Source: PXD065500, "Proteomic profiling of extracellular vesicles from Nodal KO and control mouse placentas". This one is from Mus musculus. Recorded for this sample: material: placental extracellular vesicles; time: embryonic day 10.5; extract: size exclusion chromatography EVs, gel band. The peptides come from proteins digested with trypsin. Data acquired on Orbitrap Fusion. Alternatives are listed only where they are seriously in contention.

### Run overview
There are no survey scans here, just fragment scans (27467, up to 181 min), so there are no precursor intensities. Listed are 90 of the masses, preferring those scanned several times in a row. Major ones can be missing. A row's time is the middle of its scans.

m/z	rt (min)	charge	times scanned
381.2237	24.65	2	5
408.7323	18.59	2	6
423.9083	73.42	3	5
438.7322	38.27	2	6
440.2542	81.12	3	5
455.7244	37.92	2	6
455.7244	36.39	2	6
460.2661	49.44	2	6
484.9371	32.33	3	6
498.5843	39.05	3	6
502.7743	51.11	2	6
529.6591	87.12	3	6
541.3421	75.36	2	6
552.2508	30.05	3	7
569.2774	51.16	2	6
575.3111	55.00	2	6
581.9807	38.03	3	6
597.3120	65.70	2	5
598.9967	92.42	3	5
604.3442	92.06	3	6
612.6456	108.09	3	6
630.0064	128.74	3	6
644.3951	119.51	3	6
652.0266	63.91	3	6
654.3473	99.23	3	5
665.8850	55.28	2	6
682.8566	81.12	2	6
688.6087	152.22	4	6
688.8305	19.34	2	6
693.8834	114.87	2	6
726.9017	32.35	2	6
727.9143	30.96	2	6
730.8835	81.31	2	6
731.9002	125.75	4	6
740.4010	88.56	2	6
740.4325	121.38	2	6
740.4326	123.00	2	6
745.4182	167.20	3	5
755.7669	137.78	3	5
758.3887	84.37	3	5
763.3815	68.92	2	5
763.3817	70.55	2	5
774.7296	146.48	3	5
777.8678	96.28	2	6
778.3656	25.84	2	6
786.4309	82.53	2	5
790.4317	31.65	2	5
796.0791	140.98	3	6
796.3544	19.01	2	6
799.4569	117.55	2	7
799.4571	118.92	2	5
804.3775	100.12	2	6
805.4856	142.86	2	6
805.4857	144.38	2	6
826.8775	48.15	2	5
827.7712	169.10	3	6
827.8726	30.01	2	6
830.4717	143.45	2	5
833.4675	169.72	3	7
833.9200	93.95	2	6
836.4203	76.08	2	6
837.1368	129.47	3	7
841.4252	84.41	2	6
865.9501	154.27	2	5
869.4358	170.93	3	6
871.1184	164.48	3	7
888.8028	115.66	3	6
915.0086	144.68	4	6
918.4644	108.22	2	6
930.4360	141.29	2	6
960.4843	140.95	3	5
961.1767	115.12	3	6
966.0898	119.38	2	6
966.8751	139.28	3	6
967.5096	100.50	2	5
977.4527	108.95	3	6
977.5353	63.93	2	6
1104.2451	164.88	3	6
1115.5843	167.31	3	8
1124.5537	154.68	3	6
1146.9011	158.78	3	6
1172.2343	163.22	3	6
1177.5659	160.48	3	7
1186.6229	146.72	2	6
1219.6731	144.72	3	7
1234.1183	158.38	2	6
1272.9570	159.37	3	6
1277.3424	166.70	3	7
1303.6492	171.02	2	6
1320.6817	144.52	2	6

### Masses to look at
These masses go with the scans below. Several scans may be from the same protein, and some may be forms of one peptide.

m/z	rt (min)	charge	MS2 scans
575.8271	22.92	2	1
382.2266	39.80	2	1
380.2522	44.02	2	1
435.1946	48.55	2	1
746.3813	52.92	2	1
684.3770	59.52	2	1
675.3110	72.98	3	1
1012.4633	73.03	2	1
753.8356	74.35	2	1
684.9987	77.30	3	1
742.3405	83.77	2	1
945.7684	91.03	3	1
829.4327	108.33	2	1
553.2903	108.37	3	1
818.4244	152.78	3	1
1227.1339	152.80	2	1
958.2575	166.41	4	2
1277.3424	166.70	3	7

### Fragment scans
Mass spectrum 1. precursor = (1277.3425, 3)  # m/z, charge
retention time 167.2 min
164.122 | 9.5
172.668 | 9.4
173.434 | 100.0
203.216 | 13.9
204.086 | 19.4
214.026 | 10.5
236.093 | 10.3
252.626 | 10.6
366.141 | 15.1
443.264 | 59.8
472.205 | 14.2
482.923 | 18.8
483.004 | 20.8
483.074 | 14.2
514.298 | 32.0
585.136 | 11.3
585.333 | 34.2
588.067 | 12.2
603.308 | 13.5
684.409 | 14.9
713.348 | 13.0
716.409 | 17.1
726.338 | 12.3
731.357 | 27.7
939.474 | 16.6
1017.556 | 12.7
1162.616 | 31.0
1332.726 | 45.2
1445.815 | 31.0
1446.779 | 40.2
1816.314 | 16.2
Possible peptides:
#1 SVTSDLQPYLQTLPVTAEIDNVLGIDYSLVAAPQAK - fairly high, 90%
Protein: Lipopolysaccharide-binding protein (Lbp, Q61805)
Ion assignments:
y4	443.264
b5-H2O	472.205
y5	514.298
y6	585.333
b6	603.308
y7	684.409
b7-H2O	713.348
int PYLQTL	716.409
b7	731.357
y11	1162.616
y13	1332.726
y14	1445.815
b13	1446.779

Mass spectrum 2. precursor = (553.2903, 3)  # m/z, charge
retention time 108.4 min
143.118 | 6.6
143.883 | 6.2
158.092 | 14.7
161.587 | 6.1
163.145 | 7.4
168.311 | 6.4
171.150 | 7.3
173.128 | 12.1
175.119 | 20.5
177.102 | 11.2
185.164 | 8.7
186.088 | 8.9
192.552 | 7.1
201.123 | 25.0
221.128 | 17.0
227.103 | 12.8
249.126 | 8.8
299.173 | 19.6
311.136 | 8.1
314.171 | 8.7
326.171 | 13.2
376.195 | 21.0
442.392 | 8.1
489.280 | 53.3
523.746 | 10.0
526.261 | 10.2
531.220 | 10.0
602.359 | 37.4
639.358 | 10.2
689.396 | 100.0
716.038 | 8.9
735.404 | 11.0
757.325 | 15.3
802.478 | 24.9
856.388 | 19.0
Possible peptides:
#1 NALC[+58.0055]APEVISLINSR - fairly high, 90%
Protein: FAS-associated factor 2 (Faf2, Q3TDN2)
Ion assignments:
a2	158.092
int IS-CO	173.128
y1	175.119
b2	186.088
int IS	201.123
int PE	227.103
b3	299.173
int PEV	326.171
y3	376.195
y4	489.280
b5	531.220
y5	602.359
y6	689.396
b7	757.325
y7	802.478
b8	856.388

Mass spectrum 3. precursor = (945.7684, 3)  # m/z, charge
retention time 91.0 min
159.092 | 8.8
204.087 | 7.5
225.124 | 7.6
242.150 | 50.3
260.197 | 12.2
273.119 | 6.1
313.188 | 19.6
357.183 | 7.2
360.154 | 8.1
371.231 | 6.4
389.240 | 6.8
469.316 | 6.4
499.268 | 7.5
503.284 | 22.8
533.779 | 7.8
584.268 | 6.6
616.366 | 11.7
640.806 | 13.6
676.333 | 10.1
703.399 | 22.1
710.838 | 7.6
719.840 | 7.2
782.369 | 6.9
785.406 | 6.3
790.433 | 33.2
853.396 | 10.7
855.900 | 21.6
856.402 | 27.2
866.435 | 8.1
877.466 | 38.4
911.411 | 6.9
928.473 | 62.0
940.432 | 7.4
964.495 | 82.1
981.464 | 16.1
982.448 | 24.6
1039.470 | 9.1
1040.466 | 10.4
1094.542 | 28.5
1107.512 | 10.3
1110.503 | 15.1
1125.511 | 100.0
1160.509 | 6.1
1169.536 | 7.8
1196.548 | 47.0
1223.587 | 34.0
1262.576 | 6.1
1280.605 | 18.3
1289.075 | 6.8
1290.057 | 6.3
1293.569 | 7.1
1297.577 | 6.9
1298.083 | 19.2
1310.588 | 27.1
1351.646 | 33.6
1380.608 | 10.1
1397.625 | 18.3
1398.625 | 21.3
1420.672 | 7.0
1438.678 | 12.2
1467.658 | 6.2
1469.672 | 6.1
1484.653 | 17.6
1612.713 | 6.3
Possible peptides:
#1 LQAWVMHDIEGASSNAC[+58.0055]SSSSLNELK - fairly high, 90%
Protein: ADP-ribosyl cyclase/cyclic ADP-ribose hydrolase 1 (Cd38, P56528)
Ion assignments:
Imm-W	159.092
b2-NH3	225.124
b2	242.150
y2	260.197
int SNA	273.119
b3	313.188
int ASSN	360.154
y3-H2O	371.231
y3	389.240
b4	499.268
y4	503.284
y5	616.366
b11^2	640.806
b12^2	676.333
y6	703.399
b13-H2O^2	710.838
b13^2	719.840
y7	790.433
b16^2	855.900
b16^2 iso1	856.402
b7	866.435
y8	877.466
y9	964.495
b8	981.464
b9	1094.542
y10	1125.511
y22-NH3^2	1160.509
y11	1196.548
b10	1223.587
b11	1280.605
y24-NH3^2	1289.075
y12-NH3	1293.569
y24^2	1297.577
y24^2 iso1	1298.083
y12	1310.588
b12	1351.646
y13-NH3	1380.608
y13	1397.625
y13 iso1	1398.625
b13-H2O	1420.672
b13	1438.678
y14	1484.653
y16	1612.713

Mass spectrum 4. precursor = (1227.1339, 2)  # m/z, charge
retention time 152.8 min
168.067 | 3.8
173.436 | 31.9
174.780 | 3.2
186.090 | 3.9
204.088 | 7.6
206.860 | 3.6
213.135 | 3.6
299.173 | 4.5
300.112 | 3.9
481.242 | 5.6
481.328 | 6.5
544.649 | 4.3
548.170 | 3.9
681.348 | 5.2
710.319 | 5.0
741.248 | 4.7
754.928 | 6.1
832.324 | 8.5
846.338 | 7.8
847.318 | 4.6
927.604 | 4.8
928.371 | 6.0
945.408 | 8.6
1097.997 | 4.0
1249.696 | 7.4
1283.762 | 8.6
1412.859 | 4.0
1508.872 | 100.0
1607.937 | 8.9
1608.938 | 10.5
Possible peptides:
#1 NAIDDGC[+58.0055]VVPGAGAVEVALAEALIK - fairly high, 90%
Protein: T-complex protein 1 subunit zeta (Cct6a, P80317)
Ion assignments:
b2	186.090
b3	299.173
y16^2	754.928
b8	846.338
y9	927.604
b9-NH3	928.371
b9	945.408
y13	1283.762
y16	1508.872
y17	1607.937
y17 iso1	1608.938

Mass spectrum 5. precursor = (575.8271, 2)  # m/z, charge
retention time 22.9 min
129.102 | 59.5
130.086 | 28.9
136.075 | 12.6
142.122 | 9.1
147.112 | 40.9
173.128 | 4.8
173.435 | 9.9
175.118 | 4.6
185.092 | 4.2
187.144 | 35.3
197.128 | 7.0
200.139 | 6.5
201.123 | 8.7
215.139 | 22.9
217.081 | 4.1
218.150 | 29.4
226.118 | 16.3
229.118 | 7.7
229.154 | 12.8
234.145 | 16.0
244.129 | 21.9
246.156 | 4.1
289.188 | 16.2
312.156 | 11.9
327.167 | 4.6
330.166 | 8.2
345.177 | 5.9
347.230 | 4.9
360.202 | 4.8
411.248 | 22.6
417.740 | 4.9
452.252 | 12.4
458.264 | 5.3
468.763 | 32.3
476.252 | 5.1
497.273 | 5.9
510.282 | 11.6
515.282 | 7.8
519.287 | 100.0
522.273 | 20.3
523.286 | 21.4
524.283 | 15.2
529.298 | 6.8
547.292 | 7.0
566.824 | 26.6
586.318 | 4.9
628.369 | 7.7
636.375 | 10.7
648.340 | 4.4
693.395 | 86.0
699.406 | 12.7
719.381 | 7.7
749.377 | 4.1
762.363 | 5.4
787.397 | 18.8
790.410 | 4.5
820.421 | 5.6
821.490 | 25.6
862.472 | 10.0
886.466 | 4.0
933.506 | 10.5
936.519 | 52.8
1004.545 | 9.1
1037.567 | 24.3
Possible peptides:
#1 ITDKGLAYAAK - high, 99%
Protein: Lipopolysaccharide-binding protein (Lbp, Q61805)
Ion assignments:
y1-H2O	129.102
y1-NH3	130.086
Imm-Y	136.075
y1	147.112
a2	187.144
b2-H2O	197.128
y2-H2O	200.139
y2-NH3	201.123
b2	215.139
int TD	217.081
y2	218.150
int DK	244.129
y3	289.188
b3-H2O	312.156
int TDK-H2O	327.167
b3	330.166
int TDK	345.177
y8^2	411.248
y4	452.252
b4	458.264
y9^2	468.763
b5-H2O	497.273
y10-H2O^2	510.282
b5	515.282
y10^2	519.287
y5	523.286
y5 iso1	524.283
parent-H2O^2	566.824
b6	628.369
y6	636.375
y7	693.395
b7	699.406
y8	821.490
b8	862.472
b9	933.506
y9	936.519
b10	1004.545
y10	1037.567

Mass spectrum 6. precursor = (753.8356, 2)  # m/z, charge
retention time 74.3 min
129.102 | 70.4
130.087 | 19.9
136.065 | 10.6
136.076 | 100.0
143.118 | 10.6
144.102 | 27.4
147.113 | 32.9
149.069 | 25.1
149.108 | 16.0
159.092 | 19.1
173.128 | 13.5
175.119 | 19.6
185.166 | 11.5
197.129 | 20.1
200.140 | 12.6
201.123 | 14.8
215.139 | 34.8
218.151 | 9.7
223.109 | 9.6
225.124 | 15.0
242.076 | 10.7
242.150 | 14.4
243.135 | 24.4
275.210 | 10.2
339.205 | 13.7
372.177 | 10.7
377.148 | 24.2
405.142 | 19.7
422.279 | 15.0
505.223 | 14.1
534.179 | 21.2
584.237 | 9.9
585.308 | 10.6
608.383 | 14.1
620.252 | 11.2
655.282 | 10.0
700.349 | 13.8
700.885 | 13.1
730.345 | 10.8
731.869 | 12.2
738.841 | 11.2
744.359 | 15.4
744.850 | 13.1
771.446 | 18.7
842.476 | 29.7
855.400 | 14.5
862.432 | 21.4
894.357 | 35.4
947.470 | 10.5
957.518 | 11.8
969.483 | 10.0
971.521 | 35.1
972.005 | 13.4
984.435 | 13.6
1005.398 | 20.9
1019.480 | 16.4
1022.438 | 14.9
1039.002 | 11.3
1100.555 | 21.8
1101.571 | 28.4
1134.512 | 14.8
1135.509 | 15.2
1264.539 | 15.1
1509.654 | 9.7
Possible peptides:
#1 ELELQC[+58.0055]LDGDDAK - fairly high, 90%
Protein: Band 3 anion transport protein (Slc4a1, P04919)
Ion assignments:
y1-H2O	129.102
y1-NH3	130.087
y1	147.113
y2-H2O	200.140
y2-NH3	201.123
a2	215.139
y2	218.151
b2-H2O	225.124
b2	243.135
b3	372.177
y5	505.223
y6	620.252
y8	894.357
b8-H2O	984.435
y9-NH3	1005.398
y10	1135.509
y11	1264.539

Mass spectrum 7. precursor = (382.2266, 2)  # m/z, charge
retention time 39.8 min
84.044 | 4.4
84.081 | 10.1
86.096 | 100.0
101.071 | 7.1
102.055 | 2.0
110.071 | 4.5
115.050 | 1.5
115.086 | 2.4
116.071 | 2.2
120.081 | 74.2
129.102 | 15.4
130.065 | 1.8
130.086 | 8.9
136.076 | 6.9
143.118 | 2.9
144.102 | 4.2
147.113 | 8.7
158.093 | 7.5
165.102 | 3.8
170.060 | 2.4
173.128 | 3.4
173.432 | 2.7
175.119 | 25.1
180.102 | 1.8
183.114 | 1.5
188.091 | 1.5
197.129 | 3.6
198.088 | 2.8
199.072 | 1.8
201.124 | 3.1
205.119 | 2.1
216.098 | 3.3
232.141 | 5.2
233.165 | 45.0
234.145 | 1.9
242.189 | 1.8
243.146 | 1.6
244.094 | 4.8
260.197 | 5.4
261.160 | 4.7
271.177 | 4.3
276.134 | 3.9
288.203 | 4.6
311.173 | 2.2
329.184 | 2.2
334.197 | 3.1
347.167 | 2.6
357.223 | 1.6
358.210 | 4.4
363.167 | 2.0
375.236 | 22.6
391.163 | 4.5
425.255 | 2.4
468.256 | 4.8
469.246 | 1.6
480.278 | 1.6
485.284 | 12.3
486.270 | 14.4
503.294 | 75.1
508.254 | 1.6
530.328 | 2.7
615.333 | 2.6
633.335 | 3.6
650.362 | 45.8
Possible peptides:
#1 IFGGLTR - low, 60%
#2 something else - low, 40%
Protein: a variant or close relative of Band 3 anion transport protein (Slc4a1, P04919), if the peptide is right
Ion assignments:
Imm-L/I	86.096
int GG	115.050
Imm-F	120.081
y1-NH3	158.093
y1	175.119
a2	233.165
b2-H2O	243.146
b2	261.160
int GGLT	329.184
y5-H2O	485.284
y5-NH3	486.270
y5	503.294
y6-NH3	633.335
y6	650.362

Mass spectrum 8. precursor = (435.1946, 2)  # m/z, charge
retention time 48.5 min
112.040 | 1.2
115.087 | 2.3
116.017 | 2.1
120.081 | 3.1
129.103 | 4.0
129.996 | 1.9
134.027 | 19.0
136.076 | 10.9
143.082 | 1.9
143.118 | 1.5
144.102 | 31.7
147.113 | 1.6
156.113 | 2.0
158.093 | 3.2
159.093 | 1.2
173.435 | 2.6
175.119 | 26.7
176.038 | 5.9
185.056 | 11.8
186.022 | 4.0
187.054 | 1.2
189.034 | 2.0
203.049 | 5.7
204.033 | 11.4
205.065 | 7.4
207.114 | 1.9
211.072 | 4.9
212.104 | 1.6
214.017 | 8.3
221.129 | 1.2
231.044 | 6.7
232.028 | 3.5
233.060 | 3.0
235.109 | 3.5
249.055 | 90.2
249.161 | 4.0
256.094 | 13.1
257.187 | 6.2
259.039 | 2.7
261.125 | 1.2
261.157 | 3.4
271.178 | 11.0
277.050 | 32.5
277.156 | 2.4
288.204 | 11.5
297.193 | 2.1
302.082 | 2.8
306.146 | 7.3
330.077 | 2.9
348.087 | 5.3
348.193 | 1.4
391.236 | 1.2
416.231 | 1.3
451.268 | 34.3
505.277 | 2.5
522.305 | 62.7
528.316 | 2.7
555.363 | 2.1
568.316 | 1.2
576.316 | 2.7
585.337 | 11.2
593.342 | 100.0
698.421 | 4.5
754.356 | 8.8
Possible peptides:
#1 DC[+58.0055]ASFIR - fairly high, 90%
Protein: Beta-1,3-galactosyl-O-glycosyl-glycoprotein beta-1,6-N-acetylglucosaminyltransferase (Gcnt1, Q09324)
Ion assignments:
Imm-F	120.081
y1-NH3	158.093
y1	175.119
int C[+58.0055]A-CO	205.065
int SF-CO	207.114
int C[+58.0055]A	233.060
int SF	235.109
a2	249.055
b2-H2O	259.039
int FI	261.157
y2-NH3	271.178
b2	277.050
y2	288.204
int ASF	306.146
b3-H2O	330.077
b3	348.087
int SFI	348.193
y4-NH3	505.277
y4	522.305
y5-NH3	576.316
y5	593.342
y6	754.356

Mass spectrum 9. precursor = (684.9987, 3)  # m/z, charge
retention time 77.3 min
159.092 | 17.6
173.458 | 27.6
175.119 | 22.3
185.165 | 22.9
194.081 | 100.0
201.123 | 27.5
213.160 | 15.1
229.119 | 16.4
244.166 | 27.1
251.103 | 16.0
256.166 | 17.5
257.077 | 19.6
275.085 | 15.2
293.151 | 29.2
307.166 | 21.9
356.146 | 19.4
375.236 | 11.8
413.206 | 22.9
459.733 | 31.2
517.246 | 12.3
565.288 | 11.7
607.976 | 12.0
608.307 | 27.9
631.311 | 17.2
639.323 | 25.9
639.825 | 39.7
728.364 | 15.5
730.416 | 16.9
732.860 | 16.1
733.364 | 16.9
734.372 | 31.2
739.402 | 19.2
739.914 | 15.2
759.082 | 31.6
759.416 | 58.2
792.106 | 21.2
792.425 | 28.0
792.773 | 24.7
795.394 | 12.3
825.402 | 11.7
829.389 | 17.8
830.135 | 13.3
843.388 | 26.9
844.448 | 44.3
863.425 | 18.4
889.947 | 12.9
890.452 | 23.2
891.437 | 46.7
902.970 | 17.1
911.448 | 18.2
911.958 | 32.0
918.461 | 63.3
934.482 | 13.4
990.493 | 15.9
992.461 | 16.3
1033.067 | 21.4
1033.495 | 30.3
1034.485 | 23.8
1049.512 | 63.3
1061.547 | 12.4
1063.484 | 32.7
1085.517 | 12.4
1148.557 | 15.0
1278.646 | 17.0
Possible peptides:
#1 VTVDHNYYAVC[+58.0055]QNLLSR - fairly high, 90%
Protein: Divergent protein kinase domain 2A (Dipk2a, Q3USZ8)
Ion assignments:
y1	175.119
b2	201.123
y3	375.236
y6	730.416
b7	829.389
y7	891.437
y8	990.493
b8	992.461
y9	1061.547
b9	1063.484

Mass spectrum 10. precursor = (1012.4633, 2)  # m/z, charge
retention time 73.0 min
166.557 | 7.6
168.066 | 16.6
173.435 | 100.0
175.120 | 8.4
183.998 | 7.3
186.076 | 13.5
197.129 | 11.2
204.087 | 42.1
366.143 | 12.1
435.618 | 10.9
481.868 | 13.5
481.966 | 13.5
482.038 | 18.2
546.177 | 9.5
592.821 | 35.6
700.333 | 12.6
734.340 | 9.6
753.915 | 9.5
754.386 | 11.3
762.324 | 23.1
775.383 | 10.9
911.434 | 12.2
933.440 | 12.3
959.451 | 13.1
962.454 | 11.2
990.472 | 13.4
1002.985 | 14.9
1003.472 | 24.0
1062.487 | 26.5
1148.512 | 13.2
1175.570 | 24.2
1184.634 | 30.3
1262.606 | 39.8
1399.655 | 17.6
Possible peptides:
#1 GQYEFHSLEIQNC[+58.0055]ELR - fairly high, 90%
Protein: Lipopolysaccharide-binding protein (Lbp, Q61805)
Ion assignments:
y1	175.120
y11^2	700.333
b6	762.324
y14-NH3^2	911.434
y7	933.440
b8	962.454
parent-H2O^2	1003.472
y8	1062.487
y9	1175.570
y10	1262.606
y11	1399.655

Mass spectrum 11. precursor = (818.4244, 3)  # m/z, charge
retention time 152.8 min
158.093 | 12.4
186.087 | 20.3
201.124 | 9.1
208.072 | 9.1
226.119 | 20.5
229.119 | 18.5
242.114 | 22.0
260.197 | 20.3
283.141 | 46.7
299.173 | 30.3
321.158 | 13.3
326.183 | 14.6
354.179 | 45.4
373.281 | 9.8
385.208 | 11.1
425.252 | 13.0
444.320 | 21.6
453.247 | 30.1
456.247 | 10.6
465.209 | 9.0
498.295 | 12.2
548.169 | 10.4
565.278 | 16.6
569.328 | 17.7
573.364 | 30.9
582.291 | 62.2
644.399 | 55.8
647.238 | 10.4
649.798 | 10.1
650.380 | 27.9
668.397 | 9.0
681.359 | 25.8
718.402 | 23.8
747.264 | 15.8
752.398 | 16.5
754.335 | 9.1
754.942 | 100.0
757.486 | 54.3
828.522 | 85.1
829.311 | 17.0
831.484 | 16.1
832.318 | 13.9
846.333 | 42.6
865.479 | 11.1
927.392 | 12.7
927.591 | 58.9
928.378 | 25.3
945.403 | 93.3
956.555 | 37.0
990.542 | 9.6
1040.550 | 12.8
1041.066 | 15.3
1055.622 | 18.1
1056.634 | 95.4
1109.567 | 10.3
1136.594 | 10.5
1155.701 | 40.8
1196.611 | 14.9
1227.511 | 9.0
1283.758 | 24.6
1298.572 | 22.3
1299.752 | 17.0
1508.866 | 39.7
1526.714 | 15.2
The same neutral mass as scan 4, in a different charge state and at about the same time. Shared peaks include scan 4's b2, b3, b8, b9, y9, y13, y16 and y16^2.
Possible peptides:
#1 NAIDDGC[+58.0055]VVPGAGAVEVALAEALIK - fairly high, 90%
Protein: T-complex protein 1 subunit zeta (Cct6a, P80317)
Ion assignments:
a2	158.093
b2	186.087
int ID-CO	201.124
int PGA	226.119
int ID	229.119
y2	260.197
int PGAG	283.141
b3	299.173
int PGAGA	354.179
y3	373.281
int ALAE	385.208
y4	444.320
int PGAGAV	453.247
y5	573.364
y6	644.399
b7	747.264
y16^2	754.942
y7	757.486
y8	828.522
b8-NH3	829.311
b8	846.333
b9-H2O	927.392
y9	927.591
b9-NH3	928.378
b9	945.403
y10	1056.634
y11	1155.701
y13	1283.758
b14	1298.572
y16	1508.866
Likely also present: GTTITLVLKEEASDYLELDTIK, charge 3, m/z 818.11; its peaks: y6 718.402, y7 831.484, y9 1109.567, y10 1196.611

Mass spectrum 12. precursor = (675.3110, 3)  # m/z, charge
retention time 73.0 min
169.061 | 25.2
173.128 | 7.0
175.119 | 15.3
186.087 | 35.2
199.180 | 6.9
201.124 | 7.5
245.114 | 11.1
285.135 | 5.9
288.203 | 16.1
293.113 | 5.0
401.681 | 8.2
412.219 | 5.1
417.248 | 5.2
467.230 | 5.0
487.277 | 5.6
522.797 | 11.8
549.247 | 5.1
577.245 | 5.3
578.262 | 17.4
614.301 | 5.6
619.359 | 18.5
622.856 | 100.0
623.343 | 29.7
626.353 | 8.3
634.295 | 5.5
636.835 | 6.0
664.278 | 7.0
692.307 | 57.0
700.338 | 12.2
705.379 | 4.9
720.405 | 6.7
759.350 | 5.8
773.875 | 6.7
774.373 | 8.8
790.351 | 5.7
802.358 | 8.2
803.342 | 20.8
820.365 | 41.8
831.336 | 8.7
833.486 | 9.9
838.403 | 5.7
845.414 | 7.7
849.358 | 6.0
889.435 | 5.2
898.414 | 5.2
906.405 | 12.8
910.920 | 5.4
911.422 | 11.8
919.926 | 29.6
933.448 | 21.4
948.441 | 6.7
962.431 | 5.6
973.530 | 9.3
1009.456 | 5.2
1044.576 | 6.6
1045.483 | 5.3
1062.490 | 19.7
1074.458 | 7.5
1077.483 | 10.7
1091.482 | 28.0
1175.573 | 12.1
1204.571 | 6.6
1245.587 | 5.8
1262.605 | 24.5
The same neutral mass as scan 10, in a different charge state and at about the same time. The peaks in common include scan 10's b8, y1, y7, y8, y9, y10 and y11^2.
Possible peptides:
#1 GQYEFHSLEIQNC[+58.0055]ELR - fairly high, 90%
Protein: Lipopolysaccharide-binding protein (Lbp, Q61805)
Ion assignments:
b2-NH3	169.061
int SL-CO	173.128
y1	175.119
b2	186.087
int SL	201.124
int FH	285.135
y2	288.203
int YE	293.113
y6-H2O^2	401.681
y3	417.248
y7^2	467.230
int YEFH	577.245
y4	578.262
y5	692.307
y11^2	700.338
y12^2	773.875
y12^2 iso1	774.373
y6-H2O	802.358
y6-NH3	803.342
y6	820.365
b7-H2O	831.336
y13^2	838.403
b7	849.358
y14-H2O^2	910.920
y14-NH3^2	911.422
y14^2	919.926
y7	933.448
b8	962.431
y8	1062.490
b9-NH3	1074.458
b9	1091.482
y9	1175.573
b10	1204.571
y10-NH3	1245.587
y10	1262.605

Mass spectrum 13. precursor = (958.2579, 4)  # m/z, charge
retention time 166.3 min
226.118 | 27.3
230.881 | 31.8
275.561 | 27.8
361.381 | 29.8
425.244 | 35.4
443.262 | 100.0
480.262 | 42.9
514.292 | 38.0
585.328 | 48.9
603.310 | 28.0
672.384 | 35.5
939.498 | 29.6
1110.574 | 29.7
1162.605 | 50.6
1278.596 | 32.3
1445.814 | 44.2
Same neutral mass as scan 1, at another charge. Shared peaks include scan 1's b6, y4, y5, y6, y11 and y14.
Possible peptides:
#1 SVTSDLQPYLQTLPVTAEIDNVLGIDYSLVAAPQAK - low, 60%
#2 something else - low, 40%
Protein: Lipopolysaccharide-binding protein (Lbp, Q61805), if the peptide is right
Ion assignments:
int QP	226.118
y4-H2O	425.244
y4	443.262
y5	514.292
y6	585.328
b6	603.310
y11	1162.605
y14	1445.814

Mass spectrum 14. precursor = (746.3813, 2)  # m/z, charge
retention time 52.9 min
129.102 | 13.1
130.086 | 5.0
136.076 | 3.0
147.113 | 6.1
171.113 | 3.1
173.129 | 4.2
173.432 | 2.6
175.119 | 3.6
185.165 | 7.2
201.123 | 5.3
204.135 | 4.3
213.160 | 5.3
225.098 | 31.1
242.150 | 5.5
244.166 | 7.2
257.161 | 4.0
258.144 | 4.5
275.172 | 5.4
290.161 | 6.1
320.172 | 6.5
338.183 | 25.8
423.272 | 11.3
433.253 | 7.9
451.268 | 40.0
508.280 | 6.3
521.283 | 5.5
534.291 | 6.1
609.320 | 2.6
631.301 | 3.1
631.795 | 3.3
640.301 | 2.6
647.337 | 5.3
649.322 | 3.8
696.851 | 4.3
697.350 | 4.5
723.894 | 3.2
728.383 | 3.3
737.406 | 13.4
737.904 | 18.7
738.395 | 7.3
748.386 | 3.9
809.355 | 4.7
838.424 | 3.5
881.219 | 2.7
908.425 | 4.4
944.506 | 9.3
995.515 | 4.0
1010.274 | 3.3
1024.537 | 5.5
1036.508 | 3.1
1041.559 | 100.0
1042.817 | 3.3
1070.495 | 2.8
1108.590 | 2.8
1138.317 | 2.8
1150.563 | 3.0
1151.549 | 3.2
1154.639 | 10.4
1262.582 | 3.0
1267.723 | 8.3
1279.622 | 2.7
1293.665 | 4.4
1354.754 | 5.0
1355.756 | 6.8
Possible peptides:
#1 VLENKVC[+58.0055]EMIQK - fairly high, 90%
Protein: Lipopolysaccharide-binding protein (Lbp, Q61805)
Ion assignments:
y1-H2O	129.102
y1-NH3	130.086
y1	147.113
a2	185.165
b2	213.160
y2-H2O	257.161
y2-NH3	258.144
y2	275.172
y5-NH3	631.301
y10-NH3^2	631.795
y10^2	640.301
y11^2	696.851
y11^2 iso1	697.350
y6	809.355
y7	908.425
y8	1036.508
y9	1150.563
y9 iso1	1151.549
y10-NH3	1262.582
y10	1279.622

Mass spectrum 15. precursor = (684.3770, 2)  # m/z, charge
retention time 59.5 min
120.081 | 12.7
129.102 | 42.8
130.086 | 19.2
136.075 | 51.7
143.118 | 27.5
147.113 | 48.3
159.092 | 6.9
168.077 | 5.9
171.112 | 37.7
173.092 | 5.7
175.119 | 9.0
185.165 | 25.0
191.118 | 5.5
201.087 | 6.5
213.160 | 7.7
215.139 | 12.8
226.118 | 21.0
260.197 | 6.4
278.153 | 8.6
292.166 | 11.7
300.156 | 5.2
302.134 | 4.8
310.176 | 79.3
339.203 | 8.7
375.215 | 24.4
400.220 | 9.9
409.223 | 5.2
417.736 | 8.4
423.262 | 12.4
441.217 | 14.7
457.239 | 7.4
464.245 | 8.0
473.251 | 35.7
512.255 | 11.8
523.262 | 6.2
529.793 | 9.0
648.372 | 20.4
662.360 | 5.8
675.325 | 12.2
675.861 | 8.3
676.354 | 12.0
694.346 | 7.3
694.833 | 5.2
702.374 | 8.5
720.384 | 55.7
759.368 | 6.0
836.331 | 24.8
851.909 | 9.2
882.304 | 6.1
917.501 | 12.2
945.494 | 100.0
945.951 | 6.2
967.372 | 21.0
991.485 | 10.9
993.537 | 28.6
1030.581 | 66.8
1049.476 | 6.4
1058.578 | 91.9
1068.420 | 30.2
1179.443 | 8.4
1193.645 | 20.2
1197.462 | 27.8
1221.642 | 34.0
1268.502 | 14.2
Possible peptides:
#1 AFRPFTPQIYK - high, 99%
Protein: Lipopolysaccharide-binding protein (Lbp, Q61805)
Ion assignments:
Imm-F	120.081
y1-H2O	129.102
y1-NH3	130.086
Imm-Y	136.075
y1	147.113
a2	191.118
int PQ	226.118
y2-H2O	292.166
y2	310.176
int PQI	339.203
b3	375.215
b7-H2O^2	400.220
b7^2	409.223
y3	423.262
b8-H2O^2	464.245
b8^2	473.251
b9^2	529.793
y5	648.372
parent-NH3^2	675.861
parent-NH3^2 iso1	676.354
b6-H2O	702.374
b6	720.384
a8	917.501
b8	945.494
y8	993.537
a9	1030.581
b9	1058.578
a10	1193.645
b10	1221.642

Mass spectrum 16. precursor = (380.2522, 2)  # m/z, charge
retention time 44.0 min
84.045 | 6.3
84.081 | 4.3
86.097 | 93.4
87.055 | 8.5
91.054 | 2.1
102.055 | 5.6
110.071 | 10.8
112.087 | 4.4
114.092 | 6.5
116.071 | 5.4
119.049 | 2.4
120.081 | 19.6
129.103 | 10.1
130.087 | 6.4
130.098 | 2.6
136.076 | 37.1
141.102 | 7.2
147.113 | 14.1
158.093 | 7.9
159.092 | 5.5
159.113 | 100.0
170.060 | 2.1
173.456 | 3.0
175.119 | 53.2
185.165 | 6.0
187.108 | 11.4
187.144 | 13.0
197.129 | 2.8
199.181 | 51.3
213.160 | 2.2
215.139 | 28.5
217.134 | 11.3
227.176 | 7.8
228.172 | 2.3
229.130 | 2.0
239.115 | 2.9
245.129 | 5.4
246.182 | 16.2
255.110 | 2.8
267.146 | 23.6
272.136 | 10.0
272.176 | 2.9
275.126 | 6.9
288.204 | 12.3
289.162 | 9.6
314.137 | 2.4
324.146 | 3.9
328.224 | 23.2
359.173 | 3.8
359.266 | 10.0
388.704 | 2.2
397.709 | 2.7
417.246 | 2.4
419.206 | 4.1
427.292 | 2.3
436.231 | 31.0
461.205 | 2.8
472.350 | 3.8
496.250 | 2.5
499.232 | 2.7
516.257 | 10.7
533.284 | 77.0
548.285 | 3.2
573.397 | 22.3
Possible peptides:
#1 SVTLLVK - fairly high, 90%
Protein: T-complex protein 1 subunit zeta (Cct6a, P80317) (or a close relative)
Ion assignments:
Imm-K-NH3	84.081
Imm-L/I	86.097
y1-H2O	129.103
y1-NH3	130.087
y1	147.113
a2	159.113
b2	187.108
y2-H2O	228.172
y2	246.182
y6-NH3^2	328.224
y3	359.266
int VTLL	427.292
y4	472.350
y5	573.397

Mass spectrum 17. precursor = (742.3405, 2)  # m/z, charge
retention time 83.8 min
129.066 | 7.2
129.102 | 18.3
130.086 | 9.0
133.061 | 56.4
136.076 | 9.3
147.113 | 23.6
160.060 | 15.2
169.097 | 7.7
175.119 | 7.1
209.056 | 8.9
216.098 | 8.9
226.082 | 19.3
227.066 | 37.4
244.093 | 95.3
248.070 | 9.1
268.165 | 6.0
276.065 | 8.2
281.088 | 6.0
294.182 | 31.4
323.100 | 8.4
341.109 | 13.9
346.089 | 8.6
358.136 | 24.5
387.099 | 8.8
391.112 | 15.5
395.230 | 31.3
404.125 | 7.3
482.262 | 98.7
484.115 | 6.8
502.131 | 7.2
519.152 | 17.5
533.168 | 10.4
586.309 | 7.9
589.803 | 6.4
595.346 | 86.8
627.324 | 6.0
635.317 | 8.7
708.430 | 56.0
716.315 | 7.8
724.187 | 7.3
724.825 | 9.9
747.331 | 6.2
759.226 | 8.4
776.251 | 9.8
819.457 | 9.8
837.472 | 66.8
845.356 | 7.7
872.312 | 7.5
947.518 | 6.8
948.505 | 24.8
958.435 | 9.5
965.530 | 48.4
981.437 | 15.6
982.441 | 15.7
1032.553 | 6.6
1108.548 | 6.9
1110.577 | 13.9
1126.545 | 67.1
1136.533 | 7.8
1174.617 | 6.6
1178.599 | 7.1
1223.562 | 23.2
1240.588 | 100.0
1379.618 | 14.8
Possible peptides:
#1 DQNC[+58.0055]QEILSTFK - fairly high, 90%
Protein: ADP-ribosyl cyclase/cyclic ADP-ribose hydrolase 1 (Cd38, P56528)
Ion assignments:
y1-H2O	129.102
y1-NH3	130.086
y1	147.113
a2	216.098
b2-H2O	226.082
b2-NH3	227.066
b2	244.093
int NC[+58.0055]-CO	248.070
int NC[+58.0055]	276.065
y2	294.182
b3-NH3	341.109
b3	358.136
y3	395.230
int QNC[+58.0055]	404.125
y4	482.262
b4	519.152
int NC[+58.0055]QE	533.168
y5	595.346
y6	708.430
b6-NH3	759.226
b6	776.251
y7-H2O	819.457
y7	837.472
b7-NH3	872.312
y8-H2O	947.518
y8-NH3	948.505
y8	965.530
y9	1126.545
y10-NH3	1223.562
y10	1240.588

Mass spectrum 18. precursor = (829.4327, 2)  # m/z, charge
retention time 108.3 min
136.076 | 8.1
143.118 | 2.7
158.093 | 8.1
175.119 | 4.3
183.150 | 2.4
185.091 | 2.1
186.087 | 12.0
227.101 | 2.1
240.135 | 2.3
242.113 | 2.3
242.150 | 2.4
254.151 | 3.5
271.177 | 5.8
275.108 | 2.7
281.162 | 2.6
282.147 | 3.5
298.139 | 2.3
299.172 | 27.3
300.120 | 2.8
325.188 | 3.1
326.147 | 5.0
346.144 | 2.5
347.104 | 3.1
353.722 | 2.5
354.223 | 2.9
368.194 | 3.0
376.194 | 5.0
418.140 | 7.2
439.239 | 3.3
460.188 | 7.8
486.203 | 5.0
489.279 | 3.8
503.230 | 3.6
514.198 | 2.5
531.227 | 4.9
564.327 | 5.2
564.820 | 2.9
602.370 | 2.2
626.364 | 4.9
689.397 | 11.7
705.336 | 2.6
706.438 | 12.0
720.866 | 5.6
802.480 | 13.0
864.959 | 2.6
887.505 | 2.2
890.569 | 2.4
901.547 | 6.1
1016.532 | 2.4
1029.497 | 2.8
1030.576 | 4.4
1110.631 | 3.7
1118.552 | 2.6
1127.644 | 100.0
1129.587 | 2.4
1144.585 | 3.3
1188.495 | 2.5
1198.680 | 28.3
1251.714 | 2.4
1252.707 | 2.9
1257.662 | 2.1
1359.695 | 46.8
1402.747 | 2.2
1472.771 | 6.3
The same neutral mass as scan 2, in a different charge state and at about the same time. Shared peaks include that scan's b3, b5, y1, y3, y4, y5, y6 and y7.
Possible peptides:
#1 NALC[+58.0055]APEVISLINSR - fairly high, 90%
Protein: FAS-associated factor 2 (Faf2, Q3TDN2)
Ion assignments:
a2	158.093
y1	175.119
b2	186.087
int PE	227.101
a3	271.177
int LC[+58.0055]	275.108
b3-H2O	281.162
b3-NH3	282.147
int APE	298.139
b3	299.172
int ALC[+58.0055]	346.144
y3	376.194
b4	460.188
y4	489.279
a5	503.230
b5-NH3	514.198
b5	531.227
y10^2	564.327
y10^2 iso1	564.820
y5	602.370
y6	689.397
y7	802.480
y8	901.547
y10-NH3	1110.631
y10	1127.644
y11	1198.680
y12	1359.695
y13	1472.771

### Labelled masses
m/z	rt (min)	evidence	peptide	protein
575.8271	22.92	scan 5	ITDKGLAYAAK	Lbp
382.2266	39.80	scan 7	IFGGLTR (uncertain)	a variant or close relative of Slc4a1, if the peptide is right
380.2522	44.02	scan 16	SVTLLVK	Cct6a (or a close relative)
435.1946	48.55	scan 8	DC[+58.0055]ASFIR	Gcnt1
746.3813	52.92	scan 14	VLENKVC[+58.0055]EMIQK	Lbp
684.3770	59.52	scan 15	AFRPFTPQIYK	Lbp
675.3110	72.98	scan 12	GQYEFHSLEIQNC[+58.0055]ELR	Lbp
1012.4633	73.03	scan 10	GQYEFHSLEIQNC[+58.0055]ELR	Lbp
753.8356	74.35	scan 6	ELELQC[+58.0055]LDGDDAK	Slc4a1
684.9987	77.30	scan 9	VTVDHNYYAVC[+58.0055]QNLLSR	Dipk2a
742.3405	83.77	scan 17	DQNC[+58.0055]QEILSTFK	Cd38
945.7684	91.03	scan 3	LQAWVMHDIEGASSNAC[+58.0055]SSSSLNELK	Cd38
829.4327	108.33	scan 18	NALC[+58.0055]APEVISLINSR	Faf2
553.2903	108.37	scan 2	NALC[+58.0055]APEVISLINSR	Faf2
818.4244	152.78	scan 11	NAIDDGC[+58.0055]VVPGAGAVEVALAEALIK	Cct6a
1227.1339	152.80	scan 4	NAIDDGC[+58.0055]VVPGAGAVEVALAEALIK	Cct6a
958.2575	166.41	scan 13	SVTSDLQPYLQTLPVTAEIDNVLGIDYSLVAAPQAK (uncertain)	Lbp, if the peptide is right
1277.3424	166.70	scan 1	SVTSDLQPYLQTLPVTAEIDNVLGIDYSLVAAPQAK	Lbp

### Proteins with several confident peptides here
- Scans 1, 5, 10, 12, 14 and 15: 5 peptides of Lipopolysaccharide-binding protein (Lbp, Q61805). These scans cover residues 34-44, 74-89, 192-239 and 320-330 of its 481 residues. Scan 13 may belong here too.
- Scans 3 and 17: 2 peptides of ADP-ribosyl cyclase/cyclic ADP-ribose hydrolase 1 (Cd38, P56528). These scans cover residues 83-94 and 242-267 of its 304 residues.
- Scans 4, 11 and 16: 2 peptides of T-complex protein 1 subunit zeta (Cct6a, P80317). These scans cover residues 371-377 and 400-424 of its 531 residues. 1 of the peptides could also come from a close relative.